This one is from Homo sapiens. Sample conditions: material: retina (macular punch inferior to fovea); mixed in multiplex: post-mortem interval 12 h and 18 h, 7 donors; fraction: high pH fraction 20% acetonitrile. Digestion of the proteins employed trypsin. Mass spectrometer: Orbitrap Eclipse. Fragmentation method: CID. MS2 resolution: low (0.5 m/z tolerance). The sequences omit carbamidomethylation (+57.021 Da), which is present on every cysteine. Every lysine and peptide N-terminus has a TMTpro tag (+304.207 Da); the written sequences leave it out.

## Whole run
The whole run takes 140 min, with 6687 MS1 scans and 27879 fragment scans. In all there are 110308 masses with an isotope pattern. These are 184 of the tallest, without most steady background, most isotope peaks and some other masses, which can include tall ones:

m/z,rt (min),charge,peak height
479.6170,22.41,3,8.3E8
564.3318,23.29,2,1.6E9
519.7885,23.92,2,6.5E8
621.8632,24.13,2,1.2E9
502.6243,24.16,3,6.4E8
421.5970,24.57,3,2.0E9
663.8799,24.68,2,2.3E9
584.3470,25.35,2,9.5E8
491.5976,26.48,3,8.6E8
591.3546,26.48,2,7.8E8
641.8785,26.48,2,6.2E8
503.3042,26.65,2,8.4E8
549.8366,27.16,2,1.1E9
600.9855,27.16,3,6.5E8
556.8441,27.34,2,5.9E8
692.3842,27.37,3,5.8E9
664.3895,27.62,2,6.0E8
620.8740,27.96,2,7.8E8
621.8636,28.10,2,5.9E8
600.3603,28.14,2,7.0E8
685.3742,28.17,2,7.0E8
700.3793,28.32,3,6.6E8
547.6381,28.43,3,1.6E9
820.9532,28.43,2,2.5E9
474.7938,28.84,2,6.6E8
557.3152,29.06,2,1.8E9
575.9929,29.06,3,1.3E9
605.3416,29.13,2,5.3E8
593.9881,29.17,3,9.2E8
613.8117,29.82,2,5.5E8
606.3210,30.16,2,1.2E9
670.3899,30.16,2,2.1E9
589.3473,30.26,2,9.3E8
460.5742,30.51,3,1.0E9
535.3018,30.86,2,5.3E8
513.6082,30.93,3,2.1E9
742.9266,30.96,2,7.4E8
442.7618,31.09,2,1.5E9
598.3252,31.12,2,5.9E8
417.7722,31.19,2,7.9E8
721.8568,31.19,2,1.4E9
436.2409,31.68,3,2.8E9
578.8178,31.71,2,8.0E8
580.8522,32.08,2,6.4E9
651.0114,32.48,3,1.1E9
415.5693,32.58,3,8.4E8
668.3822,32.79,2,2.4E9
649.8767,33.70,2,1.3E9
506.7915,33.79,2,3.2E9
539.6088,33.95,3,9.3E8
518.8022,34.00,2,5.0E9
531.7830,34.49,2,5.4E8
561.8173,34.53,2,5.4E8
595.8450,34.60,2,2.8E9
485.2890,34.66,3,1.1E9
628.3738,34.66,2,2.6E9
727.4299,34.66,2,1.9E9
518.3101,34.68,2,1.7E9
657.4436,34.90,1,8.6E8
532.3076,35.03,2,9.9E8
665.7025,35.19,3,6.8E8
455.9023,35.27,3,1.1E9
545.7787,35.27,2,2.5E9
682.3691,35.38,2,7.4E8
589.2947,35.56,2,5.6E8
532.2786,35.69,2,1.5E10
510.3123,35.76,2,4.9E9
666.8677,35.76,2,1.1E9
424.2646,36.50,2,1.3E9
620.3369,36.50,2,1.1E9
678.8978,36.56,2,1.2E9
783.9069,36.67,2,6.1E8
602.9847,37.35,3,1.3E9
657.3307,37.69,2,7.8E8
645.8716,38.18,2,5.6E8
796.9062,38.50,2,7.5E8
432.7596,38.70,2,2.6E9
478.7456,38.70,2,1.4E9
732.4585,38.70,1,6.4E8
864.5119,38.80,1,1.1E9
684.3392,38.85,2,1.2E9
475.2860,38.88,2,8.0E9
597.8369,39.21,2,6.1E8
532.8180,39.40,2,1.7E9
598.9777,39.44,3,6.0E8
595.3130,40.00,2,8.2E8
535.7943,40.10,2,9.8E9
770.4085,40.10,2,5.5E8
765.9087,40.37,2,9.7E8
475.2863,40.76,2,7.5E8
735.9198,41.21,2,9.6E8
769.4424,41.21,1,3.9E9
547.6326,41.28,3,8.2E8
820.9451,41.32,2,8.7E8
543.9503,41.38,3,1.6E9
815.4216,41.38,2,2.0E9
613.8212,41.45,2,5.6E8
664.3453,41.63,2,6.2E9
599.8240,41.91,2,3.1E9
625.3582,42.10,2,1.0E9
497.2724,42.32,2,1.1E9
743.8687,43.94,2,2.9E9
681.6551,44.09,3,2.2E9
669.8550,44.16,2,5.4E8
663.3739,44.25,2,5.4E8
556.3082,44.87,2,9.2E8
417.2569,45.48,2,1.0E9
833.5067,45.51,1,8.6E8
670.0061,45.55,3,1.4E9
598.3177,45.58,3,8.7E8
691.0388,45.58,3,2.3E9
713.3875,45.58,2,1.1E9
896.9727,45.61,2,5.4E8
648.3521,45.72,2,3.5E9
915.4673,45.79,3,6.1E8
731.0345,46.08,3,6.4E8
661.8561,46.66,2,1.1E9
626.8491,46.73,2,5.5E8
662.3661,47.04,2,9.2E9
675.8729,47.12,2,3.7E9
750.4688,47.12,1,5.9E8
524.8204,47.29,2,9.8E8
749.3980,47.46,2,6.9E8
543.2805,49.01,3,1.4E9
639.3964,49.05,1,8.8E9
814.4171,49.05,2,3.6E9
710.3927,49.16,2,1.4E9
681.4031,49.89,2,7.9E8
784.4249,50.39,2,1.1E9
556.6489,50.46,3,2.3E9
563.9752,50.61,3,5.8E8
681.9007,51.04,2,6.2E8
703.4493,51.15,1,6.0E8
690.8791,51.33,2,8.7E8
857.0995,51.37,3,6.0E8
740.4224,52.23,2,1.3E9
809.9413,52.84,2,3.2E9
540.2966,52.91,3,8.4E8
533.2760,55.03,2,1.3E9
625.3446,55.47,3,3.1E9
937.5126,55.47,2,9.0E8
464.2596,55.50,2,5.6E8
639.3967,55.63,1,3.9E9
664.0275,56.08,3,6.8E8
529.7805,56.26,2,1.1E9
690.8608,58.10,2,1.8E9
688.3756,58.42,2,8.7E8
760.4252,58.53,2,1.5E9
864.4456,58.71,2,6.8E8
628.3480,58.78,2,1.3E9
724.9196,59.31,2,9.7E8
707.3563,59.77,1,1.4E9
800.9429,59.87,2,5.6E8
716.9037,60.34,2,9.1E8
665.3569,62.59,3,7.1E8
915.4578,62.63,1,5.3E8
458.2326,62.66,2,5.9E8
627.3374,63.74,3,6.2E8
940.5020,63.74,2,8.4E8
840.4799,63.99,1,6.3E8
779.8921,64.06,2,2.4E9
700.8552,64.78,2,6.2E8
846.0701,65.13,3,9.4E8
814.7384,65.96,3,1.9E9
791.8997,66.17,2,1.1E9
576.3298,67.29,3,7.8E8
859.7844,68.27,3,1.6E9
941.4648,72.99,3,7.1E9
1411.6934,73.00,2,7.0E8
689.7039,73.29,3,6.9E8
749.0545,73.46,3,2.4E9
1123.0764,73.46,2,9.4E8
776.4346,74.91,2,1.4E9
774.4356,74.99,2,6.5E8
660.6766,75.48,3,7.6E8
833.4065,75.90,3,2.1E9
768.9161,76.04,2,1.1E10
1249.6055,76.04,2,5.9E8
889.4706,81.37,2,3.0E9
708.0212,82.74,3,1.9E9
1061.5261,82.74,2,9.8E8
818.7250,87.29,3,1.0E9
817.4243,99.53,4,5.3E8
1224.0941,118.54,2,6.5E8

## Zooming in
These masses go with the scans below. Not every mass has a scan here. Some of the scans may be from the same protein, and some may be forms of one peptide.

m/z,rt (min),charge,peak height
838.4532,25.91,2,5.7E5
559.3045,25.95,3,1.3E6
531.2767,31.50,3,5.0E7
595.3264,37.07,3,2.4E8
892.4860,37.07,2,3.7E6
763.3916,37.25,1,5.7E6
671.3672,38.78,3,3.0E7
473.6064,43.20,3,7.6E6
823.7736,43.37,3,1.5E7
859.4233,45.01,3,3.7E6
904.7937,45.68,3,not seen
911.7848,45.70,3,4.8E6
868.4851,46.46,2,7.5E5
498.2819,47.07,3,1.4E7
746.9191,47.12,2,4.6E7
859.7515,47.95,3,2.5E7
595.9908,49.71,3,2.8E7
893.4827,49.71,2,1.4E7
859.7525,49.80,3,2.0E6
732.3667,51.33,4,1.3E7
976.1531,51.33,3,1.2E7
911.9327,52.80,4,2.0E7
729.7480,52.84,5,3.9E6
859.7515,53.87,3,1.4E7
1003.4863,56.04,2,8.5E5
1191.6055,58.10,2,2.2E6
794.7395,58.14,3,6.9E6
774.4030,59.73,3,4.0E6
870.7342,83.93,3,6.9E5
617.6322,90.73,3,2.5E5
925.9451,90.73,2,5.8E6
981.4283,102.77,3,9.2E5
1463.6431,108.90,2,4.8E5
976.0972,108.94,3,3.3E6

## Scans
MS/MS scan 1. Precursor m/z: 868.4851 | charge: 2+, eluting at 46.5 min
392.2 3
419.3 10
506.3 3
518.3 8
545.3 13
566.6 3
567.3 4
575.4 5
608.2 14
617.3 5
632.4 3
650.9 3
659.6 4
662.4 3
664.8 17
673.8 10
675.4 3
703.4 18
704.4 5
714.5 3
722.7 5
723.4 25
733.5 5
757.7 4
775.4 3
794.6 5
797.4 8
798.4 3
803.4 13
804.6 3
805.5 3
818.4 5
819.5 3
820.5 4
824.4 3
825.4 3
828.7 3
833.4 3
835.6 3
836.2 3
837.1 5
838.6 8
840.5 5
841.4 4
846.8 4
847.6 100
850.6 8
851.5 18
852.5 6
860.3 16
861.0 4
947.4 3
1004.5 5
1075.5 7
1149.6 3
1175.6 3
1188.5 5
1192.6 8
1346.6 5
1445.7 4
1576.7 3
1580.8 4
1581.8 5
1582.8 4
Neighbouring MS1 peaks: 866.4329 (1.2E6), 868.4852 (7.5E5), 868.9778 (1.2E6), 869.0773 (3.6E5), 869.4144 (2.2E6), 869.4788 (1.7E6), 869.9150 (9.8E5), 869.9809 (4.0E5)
Sequences that fit:
1. SRLASVSADAEVAR (90%)
Identified fragments: b1 = 392.2, y5 = 545.3, b4-H2O = 714.5, y8 = 818.4, precursor-NH3++ = 860.3, y10 = 1004.5, y11 = 1075.5, y12 = 1188.5

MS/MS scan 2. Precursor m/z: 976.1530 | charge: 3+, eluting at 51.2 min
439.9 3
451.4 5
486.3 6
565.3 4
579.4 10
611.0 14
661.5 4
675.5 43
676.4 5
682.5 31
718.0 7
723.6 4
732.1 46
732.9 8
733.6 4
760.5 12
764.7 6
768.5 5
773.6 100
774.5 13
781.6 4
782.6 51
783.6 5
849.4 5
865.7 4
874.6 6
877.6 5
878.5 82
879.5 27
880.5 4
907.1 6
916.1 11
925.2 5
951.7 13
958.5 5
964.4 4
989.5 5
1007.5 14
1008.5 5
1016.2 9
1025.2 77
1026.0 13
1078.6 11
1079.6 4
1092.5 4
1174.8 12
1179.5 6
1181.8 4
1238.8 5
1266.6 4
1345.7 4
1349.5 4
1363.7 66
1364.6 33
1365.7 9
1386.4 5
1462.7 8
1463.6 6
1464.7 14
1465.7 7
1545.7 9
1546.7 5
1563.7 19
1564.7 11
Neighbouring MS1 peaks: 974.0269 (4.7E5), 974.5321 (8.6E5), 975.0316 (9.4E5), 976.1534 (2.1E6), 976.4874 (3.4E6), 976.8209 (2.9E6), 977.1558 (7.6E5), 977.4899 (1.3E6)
Sequences that fit:
1. MEFHDQQELTPSTAEPSDQK (99%)
Identified fragments: y5++ = 439.9, y1 = 451.4, b2 = 565.3, y2 = 579.4, b7++ = 611.0, b8++ = 675.5, y10++ = 682.5, b9++ = 732.1, b10-H2O++ = 773.6, y4 = 781.6, b10++ = 782.6, b4 = 849.4, b12++ = 874.6, y5 = 878.5, y5 13C = 879.5, b13-H2O++ = 916.1, b14-H2O++ = 951.7, b5 = 964.4, y6-H2O = 989.5, y6 = 1007.5, y6 13C = 1008.5, b15-H2O++ = 1016.2, b15++ = 1025.2, y7 = 1078.6, y7 13C = 1079.6, b6 = 1092.5, b18++ = 1174.8, y8 = 1179.5, y18++ = 1181.8, y9 = 1266.6, y10-H2O = 1345.7, b8 = 1349.5, y10 = 1363.7, y10 13C = 1364.6, b9 = 1462.7, b9 13C = 1463.6, y11 = 1464.7, y11 13C = 1465.7, b10-H2O = 1545.7, b10 = 1563.7, b10 13C = 1564.7

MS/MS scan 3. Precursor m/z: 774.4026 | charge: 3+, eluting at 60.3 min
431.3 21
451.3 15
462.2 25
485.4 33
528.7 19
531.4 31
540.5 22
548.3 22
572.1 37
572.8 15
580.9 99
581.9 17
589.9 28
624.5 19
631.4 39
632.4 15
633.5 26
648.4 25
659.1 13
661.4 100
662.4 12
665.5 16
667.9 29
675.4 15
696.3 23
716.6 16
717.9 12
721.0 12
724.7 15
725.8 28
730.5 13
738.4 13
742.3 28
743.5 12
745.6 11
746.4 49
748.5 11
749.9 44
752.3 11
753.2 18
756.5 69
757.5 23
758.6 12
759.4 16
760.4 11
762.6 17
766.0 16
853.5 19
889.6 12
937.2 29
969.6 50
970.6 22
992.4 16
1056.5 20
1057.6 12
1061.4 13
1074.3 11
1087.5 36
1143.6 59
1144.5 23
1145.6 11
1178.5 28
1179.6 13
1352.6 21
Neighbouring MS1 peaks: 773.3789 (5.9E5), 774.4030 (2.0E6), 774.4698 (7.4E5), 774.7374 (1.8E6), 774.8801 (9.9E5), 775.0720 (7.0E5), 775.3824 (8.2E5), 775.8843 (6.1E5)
Sequences that fit:
1. ETIDNN(+0.98)SVSSPLQSLQQR (50%)
2. ETIDN(+0.98)NSVSSPLQSLQQR (40%)
The doubt is over which residue is modified.
Identified fragments (first sequence): y3 = 431.3, y8++ = 485.4, y10++ = 572.1, b9-H2O++ = 624.5, y5 = 631.4, y5 13C = 632.4, b9++ = 633.5, b3 = 648.4, y12++ = 665.5, b10-H2O++ = 667.9, y6-NH3 = 742.3, y6-NH3 13C = 743.5, y6 = 759.4, b14++ = 889.6, b15-H2O++ = 937.2, y8 = 969.6, y8 13C = 970.6, b6 = 992.4, y9 = 1056.5, y9 13C = 1057.6, b17++ = 1074.3, y10 = 1143.6, y10 13C = 1144.5, b8 = 1178.5, b8 13C = 1179.6, b10 = 1352.6

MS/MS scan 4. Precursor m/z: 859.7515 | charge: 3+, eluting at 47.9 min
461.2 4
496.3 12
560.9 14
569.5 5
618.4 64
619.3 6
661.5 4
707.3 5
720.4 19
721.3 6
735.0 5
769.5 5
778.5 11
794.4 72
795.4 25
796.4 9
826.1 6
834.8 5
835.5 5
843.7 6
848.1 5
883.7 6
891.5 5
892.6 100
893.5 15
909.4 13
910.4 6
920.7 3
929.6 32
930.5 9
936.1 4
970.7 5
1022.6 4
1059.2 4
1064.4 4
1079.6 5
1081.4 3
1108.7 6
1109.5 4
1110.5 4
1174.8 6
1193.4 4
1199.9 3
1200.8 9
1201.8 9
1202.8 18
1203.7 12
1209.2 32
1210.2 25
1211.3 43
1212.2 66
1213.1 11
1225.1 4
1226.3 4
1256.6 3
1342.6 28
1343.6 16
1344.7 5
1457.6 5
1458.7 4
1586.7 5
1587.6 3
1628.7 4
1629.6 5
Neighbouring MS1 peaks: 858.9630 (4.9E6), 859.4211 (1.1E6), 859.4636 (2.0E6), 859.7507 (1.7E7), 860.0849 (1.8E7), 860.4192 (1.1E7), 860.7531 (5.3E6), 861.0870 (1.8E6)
Sequences that fit:
1. GVSGDRDENSFSLN(+0.98)SSISSSAR (99%)
Identified fragments: b2 = 461.2, b7++ = 496.3, b8++ = 560.9, b10++ = 661.5, y7 = 707.3, b5 = 720.4, b5 13C = 721.3, b11++ = 735.0, b12++ = 778.5, y8 = 794.4, y8 13C = 795.4, y9-H2O = 891.5, b14++ = 892.6, y9 = 909.4, y9 13C = 910.4, y17++ = 929.6, b15++ = 936.1, y10 = 1022.6, y20++ = 1059.2, b18++ = 1079.6, y21++ = 1108.7, b21++ = 1201.8, y12 = 1256.6, y14 = 1457.6, y14 13C = 1458.7, y15 = 1586.7, y15 13C = 1587.6

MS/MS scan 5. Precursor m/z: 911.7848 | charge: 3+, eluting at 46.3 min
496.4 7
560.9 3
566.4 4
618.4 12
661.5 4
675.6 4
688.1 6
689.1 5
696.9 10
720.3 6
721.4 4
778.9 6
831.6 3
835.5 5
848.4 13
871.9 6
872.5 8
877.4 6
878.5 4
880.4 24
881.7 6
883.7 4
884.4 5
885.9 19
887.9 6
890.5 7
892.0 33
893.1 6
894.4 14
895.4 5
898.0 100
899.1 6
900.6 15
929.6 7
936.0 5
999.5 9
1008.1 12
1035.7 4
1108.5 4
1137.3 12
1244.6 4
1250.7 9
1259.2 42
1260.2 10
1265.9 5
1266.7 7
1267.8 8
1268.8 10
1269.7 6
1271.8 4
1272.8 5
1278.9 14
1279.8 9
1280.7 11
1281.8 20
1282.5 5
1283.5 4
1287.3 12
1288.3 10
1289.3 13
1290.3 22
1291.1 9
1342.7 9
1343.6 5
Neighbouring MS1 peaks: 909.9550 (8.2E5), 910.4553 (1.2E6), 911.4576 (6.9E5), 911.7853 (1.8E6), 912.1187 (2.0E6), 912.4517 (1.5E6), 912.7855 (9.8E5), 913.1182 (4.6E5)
Relative to scan 4, this peptide measures about 156.10 Da heavier. The peaks in common include that scan's b5, b7++, b8++, b12++ and b15++. Moved by the same mass, divided by the ion's charge: that scan's y20++ to 1137.3 (y21++ here).
Sequences that fit:
1. GVSGDRDEN(+0.98)SFSLNSSISSSARR (80%)
2. GVSGDRDENSFSLN(+0.98)SSISSSARR (5%)
3. another sequence or form (15%)
The doubt is over which residue is modified.
Identified fragments (first sequence): b7++ = 496.4, b8++ = 560.9, b9++ = 618.4, b5 = 720.3, b12++ = 778.9, b13++ = 835.5, y16++ = 871.9, b14++ = 892.0, y17++ = 929.6, b15++ = 936.0, y21++ = 1137.3

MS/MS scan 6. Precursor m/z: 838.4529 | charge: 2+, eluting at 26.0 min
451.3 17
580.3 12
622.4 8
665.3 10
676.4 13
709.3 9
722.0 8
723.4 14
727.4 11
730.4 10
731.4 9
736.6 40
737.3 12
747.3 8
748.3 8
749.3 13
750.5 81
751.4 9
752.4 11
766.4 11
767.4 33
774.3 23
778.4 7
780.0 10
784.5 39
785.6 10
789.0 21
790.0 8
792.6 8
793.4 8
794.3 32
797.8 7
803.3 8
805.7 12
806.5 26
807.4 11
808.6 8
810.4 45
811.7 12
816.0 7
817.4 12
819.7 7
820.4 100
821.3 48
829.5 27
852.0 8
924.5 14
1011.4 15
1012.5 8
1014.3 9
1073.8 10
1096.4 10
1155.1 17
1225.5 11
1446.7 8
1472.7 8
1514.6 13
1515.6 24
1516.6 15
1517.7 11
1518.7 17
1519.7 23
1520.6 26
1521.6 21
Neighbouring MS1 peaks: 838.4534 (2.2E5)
Sequences that fit:
1. SSSVSSQEEK (95%)
Identified fragments: y1 or a2 = 451.3, y2 = 580.3, b4 = 665.3, y3 = 709.3, b5 = 752.4, y4-NH3 = 820.4, y4-NH3 13C = 821.3, precursor-H2O++ = 829.5, y5 = 924.5, y6 = 1011.4, y6 13C = 1012.5, b8 = 1096.4, b9 = 1225.5

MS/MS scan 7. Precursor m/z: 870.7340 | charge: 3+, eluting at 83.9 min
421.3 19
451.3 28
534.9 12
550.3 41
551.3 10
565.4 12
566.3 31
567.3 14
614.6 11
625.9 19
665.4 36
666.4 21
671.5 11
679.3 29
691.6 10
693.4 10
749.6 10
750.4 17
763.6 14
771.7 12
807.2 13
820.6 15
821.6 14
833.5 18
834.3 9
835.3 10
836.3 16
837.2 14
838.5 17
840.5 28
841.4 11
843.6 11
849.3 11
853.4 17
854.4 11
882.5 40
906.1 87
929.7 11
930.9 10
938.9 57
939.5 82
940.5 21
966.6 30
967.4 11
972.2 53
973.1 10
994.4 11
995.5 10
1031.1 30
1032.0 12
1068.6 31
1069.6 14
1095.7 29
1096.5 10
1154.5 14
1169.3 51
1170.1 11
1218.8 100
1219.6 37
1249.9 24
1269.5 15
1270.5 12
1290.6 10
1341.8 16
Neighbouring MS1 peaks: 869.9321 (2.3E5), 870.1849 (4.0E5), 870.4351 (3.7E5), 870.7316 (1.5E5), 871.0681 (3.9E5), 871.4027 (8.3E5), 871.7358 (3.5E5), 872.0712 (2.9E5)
Sequences that fit:
1. LM(+15.99)AGFVECLDCEDAEEFVR (99%)
Identified fragments: y3 = 421.3, y4 = 550.3, y4 13C = 551.3, b2 = 565.4, a4 = 665.4, b9++ = 671.5, y5 = 679.3, b4 = 693.4, y6 = 750.4, y13++ = 836.3, b5 = 840.5, b5 13C = 841.4, b6 = 939.5, b6 13C = 940.5, b14++ = 966.6, y8 = 994.4, b15++ = 1031.1, b7 = 1068.6, b7 13C = 1069.6, b16++ = 1095.7, y9 = 1154.5, b17++ = 1169.3, b18++ = 1218.8, y10 = 1269.5, y10 13C = 1270.5, b9 = 1341.8

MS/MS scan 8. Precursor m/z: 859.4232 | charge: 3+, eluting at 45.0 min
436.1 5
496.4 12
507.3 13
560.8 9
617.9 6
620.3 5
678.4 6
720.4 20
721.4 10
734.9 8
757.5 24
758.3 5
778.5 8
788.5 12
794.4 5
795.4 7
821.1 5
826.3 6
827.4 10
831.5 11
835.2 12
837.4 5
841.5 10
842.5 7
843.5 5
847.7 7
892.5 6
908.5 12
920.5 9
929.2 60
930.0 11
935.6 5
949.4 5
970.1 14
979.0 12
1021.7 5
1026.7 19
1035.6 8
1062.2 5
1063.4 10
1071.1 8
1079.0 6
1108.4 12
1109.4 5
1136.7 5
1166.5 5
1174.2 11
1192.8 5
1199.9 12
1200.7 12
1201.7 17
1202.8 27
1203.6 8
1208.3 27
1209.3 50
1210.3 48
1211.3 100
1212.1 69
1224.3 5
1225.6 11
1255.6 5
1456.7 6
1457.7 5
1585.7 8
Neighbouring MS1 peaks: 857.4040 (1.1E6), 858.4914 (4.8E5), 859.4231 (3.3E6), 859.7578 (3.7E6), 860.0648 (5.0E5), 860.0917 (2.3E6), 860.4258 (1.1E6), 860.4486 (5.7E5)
Compared with scan 4, this peptide measures about 0.98 Da lighter. Shared peaks include that scan's b7++, b8++, b11++, b12++, b15++, b21++, y8 and y17++.
Sequences that fit:
1. GVSGDRDENSFSLNSSISSSAR (99%)
Identified fragments: b7++ = 496.4, y5 = 507.3, b8++ = 560.8, b9++ = 617.9, y6 = 620.3, b5 = 720.4, b5 13C = 721.4, b11++ = 734.9, b12++ = 778.5, y8 = 794.4, b13++ = 835.2, y9 = 908.5, y17++ = 929.2, b15++ = 935.6, b16-H2O++ = 970.1, b16++ = 979.0, y10 = 1021.7, b17-H2O++ = 1026.7, b17++ = 1035.6, b18++ = 1079.0, y11 or y21++ = 1108.4, b21-H2O++ = 1192.8, b21++ = 1201.7, y12 = 1255.6, y14 = 1456.7, y14 13C = 1457.7, y15 = 1585.7

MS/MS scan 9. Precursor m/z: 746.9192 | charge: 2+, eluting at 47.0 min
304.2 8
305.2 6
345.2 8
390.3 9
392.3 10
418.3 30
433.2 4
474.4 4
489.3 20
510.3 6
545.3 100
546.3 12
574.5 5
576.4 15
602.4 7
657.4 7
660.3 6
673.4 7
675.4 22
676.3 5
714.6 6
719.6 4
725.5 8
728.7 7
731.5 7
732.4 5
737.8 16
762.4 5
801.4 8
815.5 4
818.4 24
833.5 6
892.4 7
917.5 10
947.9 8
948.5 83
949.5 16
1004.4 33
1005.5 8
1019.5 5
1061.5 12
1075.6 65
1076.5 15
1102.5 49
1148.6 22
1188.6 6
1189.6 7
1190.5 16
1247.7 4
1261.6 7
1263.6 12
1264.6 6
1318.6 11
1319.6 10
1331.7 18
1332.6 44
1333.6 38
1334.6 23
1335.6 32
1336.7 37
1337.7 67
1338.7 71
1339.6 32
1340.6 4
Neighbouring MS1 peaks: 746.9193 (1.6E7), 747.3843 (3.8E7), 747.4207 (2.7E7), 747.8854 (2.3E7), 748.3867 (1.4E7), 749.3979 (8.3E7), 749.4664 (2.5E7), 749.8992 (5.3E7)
Relative to scan 1, this peptide measures about 243.13 Da lighter. Shared peaks include that scan's y5, y8, y10 and y11.
Sequences that fit:
1. LASVSADAEVAR (99%)
Identified fragments: y3 = 345.2, a1 = 390.3, b1 = 418.3, y4 = 474.4, b2 = 489.3, y5 = 545.3, y5 13C = 546.3, b3 = 576.4, b4-H2O = 657.4, y6 = 660.3, b4 = 675.4, b4 13C = 676.3, y7 = 731.5, precursor-H2O++ = 737.8, b5 = 762.4, y8-NH3 = 801.4, b6-H2O = 815.5, y8 = 818.4, b6 = 833.5, y9 = 917.5, b7 = 948.5, b7 13C = 949.5, y10 = 1004.4, y10 13C = 1005.5, b8 = 1019.5, y11 = 1075.6, y11 13C = 1076.5, b9 = 1148.6, b10 = 1247.7, b11 = 1318.6, b11 13C = 1319.6

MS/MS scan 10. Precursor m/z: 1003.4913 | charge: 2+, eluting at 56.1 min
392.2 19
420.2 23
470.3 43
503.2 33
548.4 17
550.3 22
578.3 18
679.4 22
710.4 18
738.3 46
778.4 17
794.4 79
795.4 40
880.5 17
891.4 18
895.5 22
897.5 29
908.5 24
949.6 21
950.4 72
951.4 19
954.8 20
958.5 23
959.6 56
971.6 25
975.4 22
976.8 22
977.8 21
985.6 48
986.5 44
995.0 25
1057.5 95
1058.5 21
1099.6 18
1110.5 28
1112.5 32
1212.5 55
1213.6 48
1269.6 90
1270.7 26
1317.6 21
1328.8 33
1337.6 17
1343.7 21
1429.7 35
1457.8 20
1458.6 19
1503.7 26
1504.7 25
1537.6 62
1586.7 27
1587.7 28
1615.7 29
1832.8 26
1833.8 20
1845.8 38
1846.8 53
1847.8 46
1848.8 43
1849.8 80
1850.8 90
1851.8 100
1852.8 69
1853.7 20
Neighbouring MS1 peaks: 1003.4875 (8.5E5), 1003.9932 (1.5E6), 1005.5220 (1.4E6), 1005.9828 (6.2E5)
Sequences that fit: unknown

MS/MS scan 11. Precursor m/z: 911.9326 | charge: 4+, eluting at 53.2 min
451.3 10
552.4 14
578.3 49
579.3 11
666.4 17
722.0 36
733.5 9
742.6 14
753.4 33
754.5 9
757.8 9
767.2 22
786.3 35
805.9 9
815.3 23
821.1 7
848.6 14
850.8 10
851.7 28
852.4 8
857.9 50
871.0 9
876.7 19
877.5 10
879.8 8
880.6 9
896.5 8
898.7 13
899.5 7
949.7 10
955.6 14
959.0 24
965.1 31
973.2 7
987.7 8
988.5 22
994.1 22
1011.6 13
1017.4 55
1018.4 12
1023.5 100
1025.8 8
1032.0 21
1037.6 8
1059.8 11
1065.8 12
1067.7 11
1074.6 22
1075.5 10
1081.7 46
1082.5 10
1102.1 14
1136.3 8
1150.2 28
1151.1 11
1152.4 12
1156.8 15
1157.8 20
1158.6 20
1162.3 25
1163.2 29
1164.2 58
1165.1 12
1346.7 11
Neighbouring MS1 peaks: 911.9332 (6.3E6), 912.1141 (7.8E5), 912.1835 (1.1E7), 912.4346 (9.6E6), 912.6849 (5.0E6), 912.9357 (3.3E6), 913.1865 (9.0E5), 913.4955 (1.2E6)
Sequences that fit:
1. SAN(+0.98)GFPYREDEEGAFGEHGSQGTYSNTK (90%)
Identified fragments: y1 = 451.3, y2 = 552.4, b3 = 578.3, b3 13C = 579.3, y3 = 666.4, b10++ = 722.0, y4 = 753.4, y4 13C = 754.5, b11++ or b19+++ = 786.3, b12++ = 850.8, b21+++ = 857.9, b13++ = 879.8, b24+++ = 965.1, y16++ = 973.2, b15++ = 988.5, y6 or b16++ = 1017.4, y25+++ = 1023.5, y17++ = 1037.6, y7 = 1074.6, y7 13C = 1075.5, b17++ = 1081.7, y18++ = 1102.1, b18++ = 1150.2, y10 = 1346.7

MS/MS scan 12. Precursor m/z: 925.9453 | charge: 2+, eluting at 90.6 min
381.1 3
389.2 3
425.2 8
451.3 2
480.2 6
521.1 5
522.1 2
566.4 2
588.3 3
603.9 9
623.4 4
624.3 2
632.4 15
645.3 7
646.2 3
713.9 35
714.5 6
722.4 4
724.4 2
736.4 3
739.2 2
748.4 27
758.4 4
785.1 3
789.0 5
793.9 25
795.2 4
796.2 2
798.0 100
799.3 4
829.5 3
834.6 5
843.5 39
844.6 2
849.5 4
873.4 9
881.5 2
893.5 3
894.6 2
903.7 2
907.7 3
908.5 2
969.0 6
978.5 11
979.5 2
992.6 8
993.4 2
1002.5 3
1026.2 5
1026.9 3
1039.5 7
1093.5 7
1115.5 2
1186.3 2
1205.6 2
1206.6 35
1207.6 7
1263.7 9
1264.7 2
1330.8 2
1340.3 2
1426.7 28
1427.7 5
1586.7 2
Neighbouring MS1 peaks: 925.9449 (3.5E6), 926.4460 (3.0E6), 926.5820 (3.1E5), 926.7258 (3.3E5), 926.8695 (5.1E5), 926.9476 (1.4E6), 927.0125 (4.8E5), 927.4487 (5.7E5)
Sequences that fit:
1. TDSQLEDLGYCVF (99%)
Identified fragments: y3 = 425.2, y4 = 588.3, y5 = 645.3, y5 13C = 646.2, b4 = 736.4, y6 = 758.4, b5 = 849.5, y7 = 873.4, b6 = 978.5, b6 13C = 979.5, y8 = 1002.5, b7 = 1093.5, y9 = 1115.5, b8 = 1206.6, b8 13C = 1207.6, b9 = 1263.7, b9 13C = 1264.7, b10 = 1426.7, b11 = 1586.7

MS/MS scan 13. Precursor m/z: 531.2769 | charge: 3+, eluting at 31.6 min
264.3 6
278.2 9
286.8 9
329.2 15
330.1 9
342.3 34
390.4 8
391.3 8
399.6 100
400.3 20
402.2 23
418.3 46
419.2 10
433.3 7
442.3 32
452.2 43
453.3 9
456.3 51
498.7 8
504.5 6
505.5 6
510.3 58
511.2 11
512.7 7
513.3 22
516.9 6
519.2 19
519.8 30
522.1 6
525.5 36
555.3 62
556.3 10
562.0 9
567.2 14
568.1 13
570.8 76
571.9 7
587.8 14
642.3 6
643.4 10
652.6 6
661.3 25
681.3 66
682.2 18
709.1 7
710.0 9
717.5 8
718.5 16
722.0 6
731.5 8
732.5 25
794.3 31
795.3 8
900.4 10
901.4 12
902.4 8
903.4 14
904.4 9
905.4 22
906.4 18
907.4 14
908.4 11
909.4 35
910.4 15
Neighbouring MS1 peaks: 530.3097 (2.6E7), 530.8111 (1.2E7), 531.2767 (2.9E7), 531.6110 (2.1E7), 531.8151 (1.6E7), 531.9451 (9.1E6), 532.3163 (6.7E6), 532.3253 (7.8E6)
Sequences that fit:
1. LHQDINDYNR (99%)
Identified fragments: b2++ = 278.2, b3++ = 342.3, a1 = 390.4, b4++ = 399.6, b1 = 418.3, b1 13C = 419.2, y3 = 452.2, y3 13C = 453.3, b5++ = 456.3, b6++ = 513.3, y8++ = 519.2, precursor-H2O+++ = 525.5, b2 = 555.3, b2 13C = 556.3, y4 = 567.2, b7++ = 570.8, y9++ = 587.8, b8-H2O++ = 643.4, b8++ = 652.6, y5 = 681.3, y5 13C = 682.2, y6 = 794.3, y6 13C = 795.3, y7 = 909.4, y7 13C = 910.4

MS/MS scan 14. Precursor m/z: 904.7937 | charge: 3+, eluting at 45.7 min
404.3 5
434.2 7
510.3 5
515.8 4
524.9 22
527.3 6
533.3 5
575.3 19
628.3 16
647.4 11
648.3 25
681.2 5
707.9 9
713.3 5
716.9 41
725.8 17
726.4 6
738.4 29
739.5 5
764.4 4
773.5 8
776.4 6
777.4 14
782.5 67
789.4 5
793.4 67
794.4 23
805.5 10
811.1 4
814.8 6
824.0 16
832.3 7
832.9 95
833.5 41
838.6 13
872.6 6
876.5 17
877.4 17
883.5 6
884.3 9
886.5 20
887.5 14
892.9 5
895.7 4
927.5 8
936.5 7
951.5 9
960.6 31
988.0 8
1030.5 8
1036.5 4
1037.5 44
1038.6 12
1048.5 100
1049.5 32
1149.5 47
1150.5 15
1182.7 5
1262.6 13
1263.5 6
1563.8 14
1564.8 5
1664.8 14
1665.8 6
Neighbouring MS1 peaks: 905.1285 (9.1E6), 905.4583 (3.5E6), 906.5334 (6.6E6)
Sequences that fit:
1. SGTSTPTTPGSTAITPGTPPSYSSR (90%)
Identified fragments: y10++ = 524.9, y11++ = 575.3, b13-H2O++ = 716.9, b13++ = 725.8, b5 = 738.4, b5 13C = 739.5, b14-H2O++ = 773.5, y7-NH3 = 776.4, b14++ = 782.5, y7 = 793.4, y7 13C = 794.4, b15-H2O++ = 824.0, b15++ = 832.9, y17++ = 838.6, b16-H2O++ = 872.6, y8-H2O = 876.5, b7 = 936.5, y9 or b18-H2O++ = 951.5, b18++ = 960.6, y20++ = 988.0, b8 = 1037.5, y10 = 1048.5, y10 13C = 1049.5, y11 = 1149.5, y11 13C = 1150.5, b22++ = 1182.7, y12 = 1262.6, y12 13C = 1263.5, b14 = 1563.8, b14 13C = 1564.8, b15 = 1664.8, b15 13C = 1665.8

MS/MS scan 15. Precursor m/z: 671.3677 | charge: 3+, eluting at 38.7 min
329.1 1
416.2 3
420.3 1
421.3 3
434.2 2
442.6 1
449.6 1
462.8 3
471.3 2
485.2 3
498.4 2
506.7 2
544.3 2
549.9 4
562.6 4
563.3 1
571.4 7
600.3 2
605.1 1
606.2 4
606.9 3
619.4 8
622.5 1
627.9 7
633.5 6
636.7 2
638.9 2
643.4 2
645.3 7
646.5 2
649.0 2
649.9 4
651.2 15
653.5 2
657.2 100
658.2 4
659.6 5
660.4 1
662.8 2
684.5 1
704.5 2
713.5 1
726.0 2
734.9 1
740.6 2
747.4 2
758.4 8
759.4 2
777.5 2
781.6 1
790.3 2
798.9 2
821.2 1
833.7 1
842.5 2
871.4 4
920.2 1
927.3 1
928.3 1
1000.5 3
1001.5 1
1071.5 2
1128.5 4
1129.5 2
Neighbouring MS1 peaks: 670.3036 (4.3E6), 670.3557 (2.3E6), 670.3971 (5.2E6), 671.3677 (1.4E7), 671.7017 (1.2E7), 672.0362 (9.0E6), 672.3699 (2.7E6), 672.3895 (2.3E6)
Sequences that fit:
1. AR(+0.98)VDHGAEIITQSPGR (80%)
2. another sequence or form (20%)
Identified fragments: y4 = 416.2, b6++ = 471.3, y5 = 544.3, b8++ = 571.4, b9++ = 627.9, y12++ = 633.5, y6 = 645.3, y6 13C = 646.5, y7 = 758.4, y7 13C = 759.4, y8 = 871.4, y9 = 1000.5, y9 13C = 1001.5, y11 = 1128.5, y11 13C = 1129.5

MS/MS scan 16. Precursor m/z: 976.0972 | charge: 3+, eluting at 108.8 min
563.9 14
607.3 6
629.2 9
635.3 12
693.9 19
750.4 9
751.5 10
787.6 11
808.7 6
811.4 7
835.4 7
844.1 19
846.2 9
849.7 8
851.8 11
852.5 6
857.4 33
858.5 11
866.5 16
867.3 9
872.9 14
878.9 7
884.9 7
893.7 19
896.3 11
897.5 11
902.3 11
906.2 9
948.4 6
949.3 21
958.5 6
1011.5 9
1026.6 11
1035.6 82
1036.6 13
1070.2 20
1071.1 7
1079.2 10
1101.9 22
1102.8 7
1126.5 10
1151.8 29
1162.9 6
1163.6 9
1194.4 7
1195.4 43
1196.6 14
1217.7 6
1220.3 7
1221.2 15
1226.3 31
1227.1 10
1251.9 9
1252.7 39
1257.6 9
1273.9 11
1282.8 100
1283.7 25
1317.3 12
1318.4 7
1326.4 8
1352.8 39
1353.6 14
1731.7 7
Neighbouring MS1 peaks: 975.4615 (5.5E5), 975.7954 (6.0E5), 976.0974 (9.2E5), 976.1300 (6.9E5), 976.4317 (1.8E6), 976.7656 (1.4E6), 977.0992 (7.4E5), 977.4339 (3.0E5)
Sequences that fit:
1. TQTDFNDMEDDDPQISYMISAW (90%)
Identified fragments: b7++ = 563.9, b3 = 635.3, b9++ = 693.9, b4 = 750.4, b10++ = 751.5, b11++ = 808.7, y7 = 857.4, y7 13C = 858.5, b12++ = 866.5, b6 = 1011.5, b15-H2O++ = 1026.6, b15++ = 1035.6, b16++ = 1079.2, b7 = 1126.5, y10 = 1195.4, y10 13C = 1196.6, b18++ = 1226.3, b8 = 1257.6, b19++ = 1282.8, b20++ = 1326.4, b21-H2O++ = 1352.8, b12 = 1731.7

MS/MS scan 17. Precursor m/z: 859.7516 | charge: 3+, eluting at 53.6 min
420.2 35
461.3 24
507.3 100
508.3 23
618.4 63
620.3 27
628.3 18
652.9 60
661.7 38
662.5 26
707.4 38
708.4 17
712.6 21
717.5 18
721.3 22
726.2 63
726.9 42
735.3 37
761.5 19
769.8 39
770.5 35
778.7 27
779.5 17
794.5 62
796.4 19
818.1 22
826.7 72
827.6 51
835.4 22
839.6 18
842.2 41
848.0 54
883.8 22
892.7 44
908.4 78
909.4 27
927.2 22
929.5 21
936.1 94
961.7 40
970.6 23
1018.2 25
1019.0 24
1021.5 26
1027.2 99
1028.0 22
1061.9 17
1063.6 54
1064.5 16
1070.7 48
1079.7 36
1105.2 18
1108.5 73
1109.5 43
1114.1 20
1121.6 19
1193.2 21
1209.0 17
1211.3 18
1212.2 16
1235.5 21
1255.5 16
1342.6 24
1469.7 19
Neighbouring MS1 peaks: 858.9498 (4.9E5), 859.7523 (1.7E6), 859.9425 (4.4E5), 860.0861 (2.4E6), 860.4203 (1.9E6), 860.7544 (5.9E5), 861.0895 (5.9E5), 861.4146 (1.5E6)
The same precursor as scan 4, but 6 min later. A modification may sit on another residue here, which would move the fragments between the two sites. Shared peaks include that scan's b10++, b11++, b14++, b15++, b18++, y7, y8 and y17++.
Sequences that fit:
1. GVSGDRDEN(+0.98)SFSLNSSISSSAR (75%)
2. GVSGDR(+0.98)DENSFSLNSSISSSAR (10%)
3. another sequence or form (15%)
The doubt is over which residue is modified.
Identified fragments (first sequence): y4 = 420.2, b2 = 461.3, y5 = 507.3, y5 13C = 508.3, b9++ = 618.4, y6 = 620.3, y12++ = 628.3, b10++ = 661.7, y7 = 707.4, y7 13C = 708.4, b11++ = 735.3, b12-H2O++ = 769.8, y8 = 794.5, b13++ = 835.4, b14++ = 892.7, y9 = 908.4, y9 13C = 909.4, y17++ = 929.5, b15++ = 936.1, b16-H2O++ = 970.6, y10 = 1021.5, b17-H2O++ = 1027.2, b18-H2O++ = 1070.7, b18++ = 1079.7, y11 or y21++ = 1108.5, b19-H2O++ = 1114.1, b21-H2O++ = 1193.2, b9 = 1235.5, y12 = 1255.5, y13 = 1342.6, b11 = 1469.7

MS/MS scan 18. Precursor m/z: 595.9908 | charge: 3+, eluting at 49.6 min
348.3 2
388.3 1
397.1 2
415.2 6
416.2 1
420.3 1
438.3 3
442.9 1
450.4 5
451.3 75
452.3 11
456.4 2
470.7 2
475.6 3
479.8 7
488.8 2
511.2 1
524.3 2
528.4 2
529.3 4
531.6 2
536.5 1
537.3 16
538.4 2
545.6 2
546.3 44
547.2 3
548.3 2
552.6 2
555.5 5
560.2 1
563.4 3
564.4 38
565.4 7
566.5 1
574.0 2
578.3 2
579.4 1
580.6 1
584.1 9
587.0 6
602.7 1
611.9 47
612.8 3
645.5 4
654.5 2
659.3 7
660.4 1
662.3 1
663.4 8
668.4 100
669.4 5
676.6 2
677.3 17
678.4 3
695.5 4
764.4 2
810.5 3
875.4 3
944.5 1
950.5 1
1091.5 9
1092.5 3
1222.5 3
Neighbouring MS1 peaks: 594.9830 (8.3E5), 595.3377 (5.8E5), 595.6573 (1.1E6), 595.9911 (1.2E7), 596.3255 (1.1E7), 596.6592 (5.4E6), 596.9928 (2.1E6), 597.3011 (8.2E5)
Sequences that fit:
1. DQEPTTDMLK (99%)
Identified fragments: b5++ = 438.3, y1 = 451.3, y1 13C = 452.3, y5++ = 456.4, b6-H2O++ = 479.8, b7-H2O++ = 537.3, b7++ or y2-H2O = 546.3, y7++ = 555.5, y2 = 564.4, y2 13C = 565.4, b8++ = 611.9, b9++ = 668.4, b3 = 677.3, y3 = 695.5, y4 = 810.5, b5 = 875.4, b7 = 1091.5, b7 13C = 1092.5, b8 = 1222.5

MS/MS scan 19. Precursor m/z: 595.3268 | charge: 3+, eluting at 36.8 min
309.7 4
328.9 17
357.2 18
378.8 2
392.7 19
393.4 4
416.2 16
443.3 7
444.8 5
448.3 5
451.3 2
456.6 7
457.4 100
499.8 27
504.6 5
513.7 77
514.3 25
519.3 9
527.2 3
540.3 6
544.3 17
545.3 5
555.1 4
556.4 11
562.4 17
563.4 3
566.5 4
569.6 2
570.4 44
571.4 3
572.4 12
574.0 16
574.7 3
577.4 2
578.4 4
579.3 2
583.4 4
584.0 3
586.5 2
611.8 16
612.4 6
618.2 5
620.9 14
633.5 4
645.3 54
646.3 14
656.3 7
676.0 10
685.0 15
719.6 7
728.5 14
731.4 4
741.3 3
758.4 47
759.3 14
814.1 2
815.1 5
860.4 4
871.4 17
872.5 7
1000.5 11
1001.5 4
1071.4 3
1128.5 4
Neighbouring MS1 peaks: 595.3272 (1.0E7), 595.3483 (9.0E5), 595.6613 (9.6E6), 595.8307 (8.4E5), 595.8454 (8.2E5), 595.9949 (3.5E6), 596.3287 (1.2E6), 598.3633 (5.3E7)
Sequences that fit:
1. VDHGAEIITQSPGR (99%)
Identified fragments: b3++ = 328.9, b4++ = 357.2, b5++ = 392.7, y4 = 416.2, b6++ = 457.4, b7++ = 513.7, b2 = 519.3, y5 = 544.3, y5 13C = 545.3, b8++ = 570.4, b9-H2O++ = 611.8, b9++ = 620.9, y12++ = 633.5, y6 = 645.3, y6 13C = 646.3, b3 = 656.3, b10-H2O++ = 676.0, b10++ = 685.0, b11++ = 728.5, y7 = 758.4, y7 13C = 759.3, y8 = 871.4, y8 13C = 872.5, y9 = 1000.5, y9 13C = 1001.5, y10 = 1071.4, y11 = 1128.5

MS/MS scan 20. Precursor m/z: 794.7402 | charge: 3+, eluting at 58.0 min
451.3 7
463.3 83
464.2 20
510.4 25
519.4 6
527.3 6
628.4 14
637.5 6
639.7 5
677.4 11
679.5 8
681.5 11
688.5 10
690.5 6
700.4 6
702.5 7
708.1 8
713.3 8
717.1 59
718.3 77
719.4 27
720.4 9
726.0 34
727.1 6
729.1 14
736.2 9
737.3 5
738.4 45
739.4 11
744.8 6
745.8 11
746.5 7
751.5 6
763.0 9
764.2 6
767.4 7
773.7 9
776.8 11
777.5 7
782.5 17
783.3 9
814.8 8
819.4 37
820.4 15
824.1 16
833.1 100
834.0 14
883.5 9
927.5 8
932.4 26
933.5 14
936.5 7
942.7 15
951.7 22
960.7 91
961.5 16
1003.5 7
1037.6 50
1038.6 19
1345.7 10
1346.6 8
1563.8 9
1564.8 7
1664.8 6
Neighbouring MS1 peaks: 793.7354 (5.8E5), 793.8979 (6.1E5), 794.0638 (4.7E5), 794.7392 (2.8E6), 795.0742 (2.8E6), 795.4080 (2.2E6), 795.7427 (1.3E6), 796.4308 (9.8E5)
Relative to scan 14, this peptide measures about 330.16 Da lighter. Recurring here: scan 14's b7, b8, b13++, b14, b14++, b15, b15++ and b18++. Moved by the same mass: that scan's y7 to 463.3 (y4 here), y10 to 718.3 (y7 here), y11 to 819.4 (y8 here), y12 to 932.4 (y9 here).
Sequences that fit:
1. SGTSTPTTPGSTAITPGTPPSY (90%)
Identified fragments: y4 = 463.3, y4 13C = 464.2, b8++ = 519.4, b4 = 637.5, b12-H2O++ = 681.5, b12++ = 690.5, y7-H2O = 700.4, b13-H2O++ = 717.1, y7 = 718.3, y7 13C = 719.4, b13++ = 726.0, b5 = 738.4, b5 13C = 739.4, b14-H2O++ = 773.7, b14++ = 782.5, y8 = 819.4, y8 13C = 820.4, b15-H2O++ = 824.1, b15++ = 833.1, y9 = 932.4, y9 13C = 933.5, b7 = 936.5, b18-H2O++ = 951.7, b18++ = 960.7, y10 = 1003.5, b8 = 1037.6, b8 13C = 1038.6, y14 = 1345.7, y14 13C = 1346.6, b14 = 1563.8, b14 13C = 1564.8, b15 = 1664.8

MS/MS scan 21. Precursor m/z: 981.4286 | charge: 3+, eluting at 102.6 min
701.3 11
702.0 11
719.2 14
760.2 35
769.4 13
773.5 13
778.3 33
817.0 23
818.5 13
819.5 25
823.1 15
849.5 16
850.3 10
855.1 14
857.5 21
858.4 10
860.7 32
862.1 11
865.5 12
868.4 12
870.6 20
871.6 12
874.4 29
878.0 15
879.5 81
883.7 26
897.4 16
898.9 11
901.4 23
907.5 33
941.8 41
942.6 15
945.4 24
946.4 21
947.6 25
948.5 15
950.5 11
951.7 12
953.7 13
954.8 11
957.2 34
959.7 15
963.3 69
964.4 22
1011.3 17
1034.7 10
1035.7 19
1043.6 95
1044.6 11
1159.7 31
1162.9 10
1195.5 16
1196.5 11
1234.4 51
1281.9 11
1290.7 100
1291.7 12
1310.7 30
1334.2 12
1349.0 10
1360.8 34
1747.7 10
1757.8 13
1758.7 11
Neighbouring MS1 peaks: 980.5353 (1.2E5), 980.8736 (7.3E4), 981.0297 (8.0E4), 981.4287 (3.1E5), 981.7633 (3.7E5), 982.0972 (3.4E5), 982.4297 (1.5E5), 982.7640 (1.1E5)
Relative to scan 16, this peptide measures about 15.99 Da heavier. The peaks in common include scan 16's y7 and y10. Shifted by that mass, divided by the ion's charge: that scan's b11++ to 817.0, b12 to 1747.7, b12++ to 874.4, b15++ to 1043.6, b18++ to 1234.4.
Sequences that fit:
1. TQTDFNDM(+15.99)EDDDPQISYMISAW (60%)
2. another sequence or form (40%)
Identified fragments: b11++ = 817.0, y7 = 857.5, y7 13C = 858.4, b12-H2O++ = 865.5, b12++ = 874.4, b5-H2O = 879.5, b5 = 897.4, b15++ = 1043.6, b17-H2O++ = 1159.7, y10 = 1195.5, y10 13C = 1196.5, b18++ = 1234.4, b19++ = 1290.7, y11 = 1310.7, b20++ = 1334.2, b21-H2O++ = 1360.8, b12 = 1747.7

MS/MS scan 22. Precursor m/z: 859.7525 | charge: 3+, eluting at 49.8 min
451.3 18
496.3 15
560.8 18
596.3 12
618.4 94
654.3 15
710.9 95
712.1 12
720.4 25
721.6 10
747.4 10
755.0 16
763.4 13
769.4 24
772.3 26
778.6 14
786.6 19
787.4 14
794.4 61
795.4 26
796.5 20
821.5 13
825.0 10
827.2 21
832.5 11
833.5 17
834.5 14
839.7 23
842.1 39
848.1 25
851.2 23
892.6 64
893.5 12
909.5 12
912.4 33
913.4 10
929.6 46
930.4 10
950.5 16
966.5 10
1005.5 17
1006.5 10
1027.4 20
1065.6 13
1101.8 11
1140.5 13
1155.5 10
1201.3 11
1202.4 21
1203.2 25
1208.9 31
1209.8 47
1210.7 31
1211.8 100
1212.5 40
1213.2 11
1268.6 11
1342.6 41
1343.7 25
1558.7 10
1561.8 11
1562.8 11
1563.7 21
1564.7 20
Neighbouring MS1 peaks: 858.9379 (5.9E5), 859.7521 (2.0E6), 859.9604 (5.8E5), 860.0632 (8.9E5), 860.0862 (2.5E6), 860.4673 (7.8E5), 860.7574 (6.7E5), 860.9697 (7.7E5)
The same precursor as scan 4, but 2 min later. Shared peaks include that scan's b5, b7++, b8++, b12++, b14++, y8, y9 and y17++.
Sequences that fit:
1. GVSGDRDENSFSLN(+0.98)SSISSSAR (75%)
2. another sequence or form (25%)
Identified fragments: b7++ = 496.3, b8++ = 560.8, b5 = 720.4, b12-H2O++ = 769.4, b12++ = 778.6, y8 = 794.4, y8 13C = 795.4, b14++ = 892.6, y9 = 909.5, y17++ = 929.6, y10-NH3 = 1005.5, y10-NH3 13C = 1006.5, b21++ = 1202.4

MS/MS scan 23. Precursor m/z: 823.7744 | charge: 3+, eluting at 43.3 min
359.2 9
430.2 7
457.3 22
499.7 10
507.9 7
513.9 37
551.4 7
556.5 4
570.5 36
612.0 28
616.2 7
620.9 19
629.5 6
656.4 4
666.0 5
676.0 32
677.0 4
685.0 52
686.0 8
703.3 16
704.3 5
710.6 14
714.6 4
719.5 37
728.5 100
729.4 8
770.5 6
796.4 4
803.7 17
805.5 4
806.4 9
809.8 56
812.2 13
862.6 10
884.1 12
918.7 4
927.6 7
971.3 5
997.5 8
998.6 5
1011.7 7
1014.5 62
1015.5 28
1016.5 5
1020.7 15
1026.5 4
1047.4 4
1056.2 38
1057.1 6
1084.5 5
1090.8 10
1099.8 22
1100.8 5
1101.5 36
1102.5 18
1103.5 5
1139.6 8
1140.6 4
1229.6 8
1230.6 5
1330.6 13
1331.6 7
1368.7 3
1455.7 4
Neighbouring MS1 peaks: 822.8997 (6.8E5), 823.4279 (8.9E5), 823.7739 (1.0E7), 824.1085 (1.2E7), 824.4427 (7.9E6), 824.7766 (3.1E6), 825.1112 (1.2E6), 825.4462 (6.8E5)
Relative to scan 19, this peptide measures about 685.34 Da heavier. Shared peaks include scan 19's b3, b6++, b7++, b8++, b9++, b10++ and b11++. Moved by the same mass: that scan's y4 to 1101.5 (y11 here), y5 to 1229.6 (y12 here), y6 to 1330.6 (y13 here).
Sequences that fit:
1. VDHGAEIITQSPGR(+0.98)SSVASPR (90%)
Identified fragments: y3 = 359.2, y4 = 430.2, b6++ = 457.3, y10++ = 507.9, b7++ = 513.9, y11++ = 551.4, b8++ = 570.5, b9-H2O++ = 612.0, y6 = 616.2, b9++ = 620.9, b3 = 656.4, y13++ = 666.0, b10-H2O++ = 676.0, b10++ = 685.0, y7 = 703.3, y7 13C = 704.3, b11-H2O++ = 719.5, b11++ = 728.5, b13-H2O++ = 796.4, b13++ = 805.5, b14++ = 884.1, b15++ = 927.6, b16++ = 971.3, y10-NH3 = 997.5, y10 = 1014.5, y10 13C = 1015.5, b17++ = 1020.7, b7 = 1026.5, b18++ = 1056.2, y11-NH3 = 1084.5, b19-H2O++ = 1090.8, b19++ = 1099.8, y11 = 1101.5, y11 13C = 1102.5, b8 = 1139.6, b8 13C = 1140.6, y12 = 1229.6, y12 13C = 1230.6, y13 = 1330.6, y13 13C = 1331.6, b10 = 1368.7, b11 = 1455.7

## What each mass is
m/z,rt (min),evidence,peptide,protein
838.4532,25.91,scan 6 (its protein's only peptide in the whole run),SSSVSSQEEK,TSC2 (rests on one peptide)
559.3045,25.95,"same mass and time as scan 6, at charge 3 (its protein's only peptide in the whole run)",SSSVSSQEEK,TSC2 (rests on one peptide)
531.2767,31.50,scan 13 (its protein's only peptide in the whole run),LHQDINDYNR,RNF170 (rests on one peptide)
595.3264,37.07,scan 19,VDHGAEIITQSPGR,MAP2
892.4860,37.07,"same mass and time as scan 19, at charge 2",VDHGAEIITQSPGR,MAP2
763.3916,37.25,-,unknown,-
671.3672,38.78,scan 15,AR(+0.98)VDHGAEIITQSPGR (uncertain),"MAP2, if the peptide is right"
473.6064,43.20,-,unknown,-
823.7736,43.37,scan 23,VDHGAEIITQSPGR(+0.98)SSVASPR,MAP2
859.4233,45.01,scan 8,GVSGDRDENSFSLNSSISSSAR,MAP2
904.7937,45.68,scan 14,SGTSTPTTPGSTAITPGTPPSYSSR,MAP2
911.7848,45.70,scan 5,GVSGDRDEN(+0.98)SFSLNSSISSSARR (site uncertain),MAP2
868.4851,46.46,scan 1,SRLASVSADAEVAR,MAP2
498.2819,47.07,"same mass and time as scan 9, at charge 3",LASVSADAEVAR,MAP2
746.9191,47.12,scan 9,LASVSADAEVAR,MAP2
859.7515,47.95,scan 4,GVSGDRDENSFSLN(+0.98)SSISSSAR,MAP2
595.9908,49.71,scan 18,DQEPTTDMLK,MAP2
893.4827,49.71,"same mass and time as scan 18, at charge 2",DQEPTTDMLK,MAP2
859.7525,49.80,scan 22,GVSGDRDENSFSLN(+0.98)SSISSSAR (uncertain),"MAP2, if the peptide is right"
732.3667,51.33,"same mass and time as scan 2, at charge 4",MEFHDQQELTPSTAEPSDQK,MAP2
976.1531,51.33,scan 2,MEFHDQQELTPSTAEPSDQK,MAP2
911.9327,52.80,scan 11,SAN(+0.98)GFPYREDEEGAFGEHGSQGTYSNTK,MAP2
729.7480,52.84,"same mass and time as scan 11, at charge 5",SAN(+0.98)GFPYREDEEGAFGEHGSQGTYSNTK,MAP2
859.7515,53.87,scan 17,GVSGDRDEN(+0.98)SFSLNSSISSSAR (site uncertain),MAP2
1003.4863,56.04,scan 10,unknown,-
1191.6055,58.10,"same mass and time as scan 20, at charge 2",SGTSTPTTPGSTAITPGTPPSY,MAP2
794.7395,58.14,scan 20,SGTSTPTTPGSTAITPGTPPSY,MAP2
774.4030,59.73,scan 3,ETIDNN(+0.98)SVSSPLQSLQQR (site uncertain),EIF3E
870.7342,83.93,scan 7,LM(+15.99)AGFVECLDCEDAEEFVR,NUP205
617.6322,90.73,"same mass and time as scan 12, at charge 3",TDSQLEDLGYCVF,MAP2
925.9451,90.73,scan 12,TDSQLEDLGYCVF,MAP2
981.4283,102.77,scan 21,TQTDFNDM(+15.99)EDDDPQISYMISAW (uncertain),"IPO5, if the peptide is right"
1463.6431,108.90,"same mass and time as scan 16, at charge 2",TQTDFNDMEDDDPQISYMISAW,IPO5
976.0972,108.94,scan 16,TQTDFNDMEDDDPQISYMISAW,IPO5

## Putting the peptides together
- Scans 1, 2, 4, 5, 8, 9, 11, 12, 14, 17, 18, 19, 20 and 23: 12 peptides of Microtubule-associated protein 2 (MAP2, P11137). These scans cover residues 44-71, 159-178, 486-495, 817-830, 860-872, 1553-1575, 1588-1612 and 1772-1792 of its 1827 residues. Scans 15 and 22 may belong here too.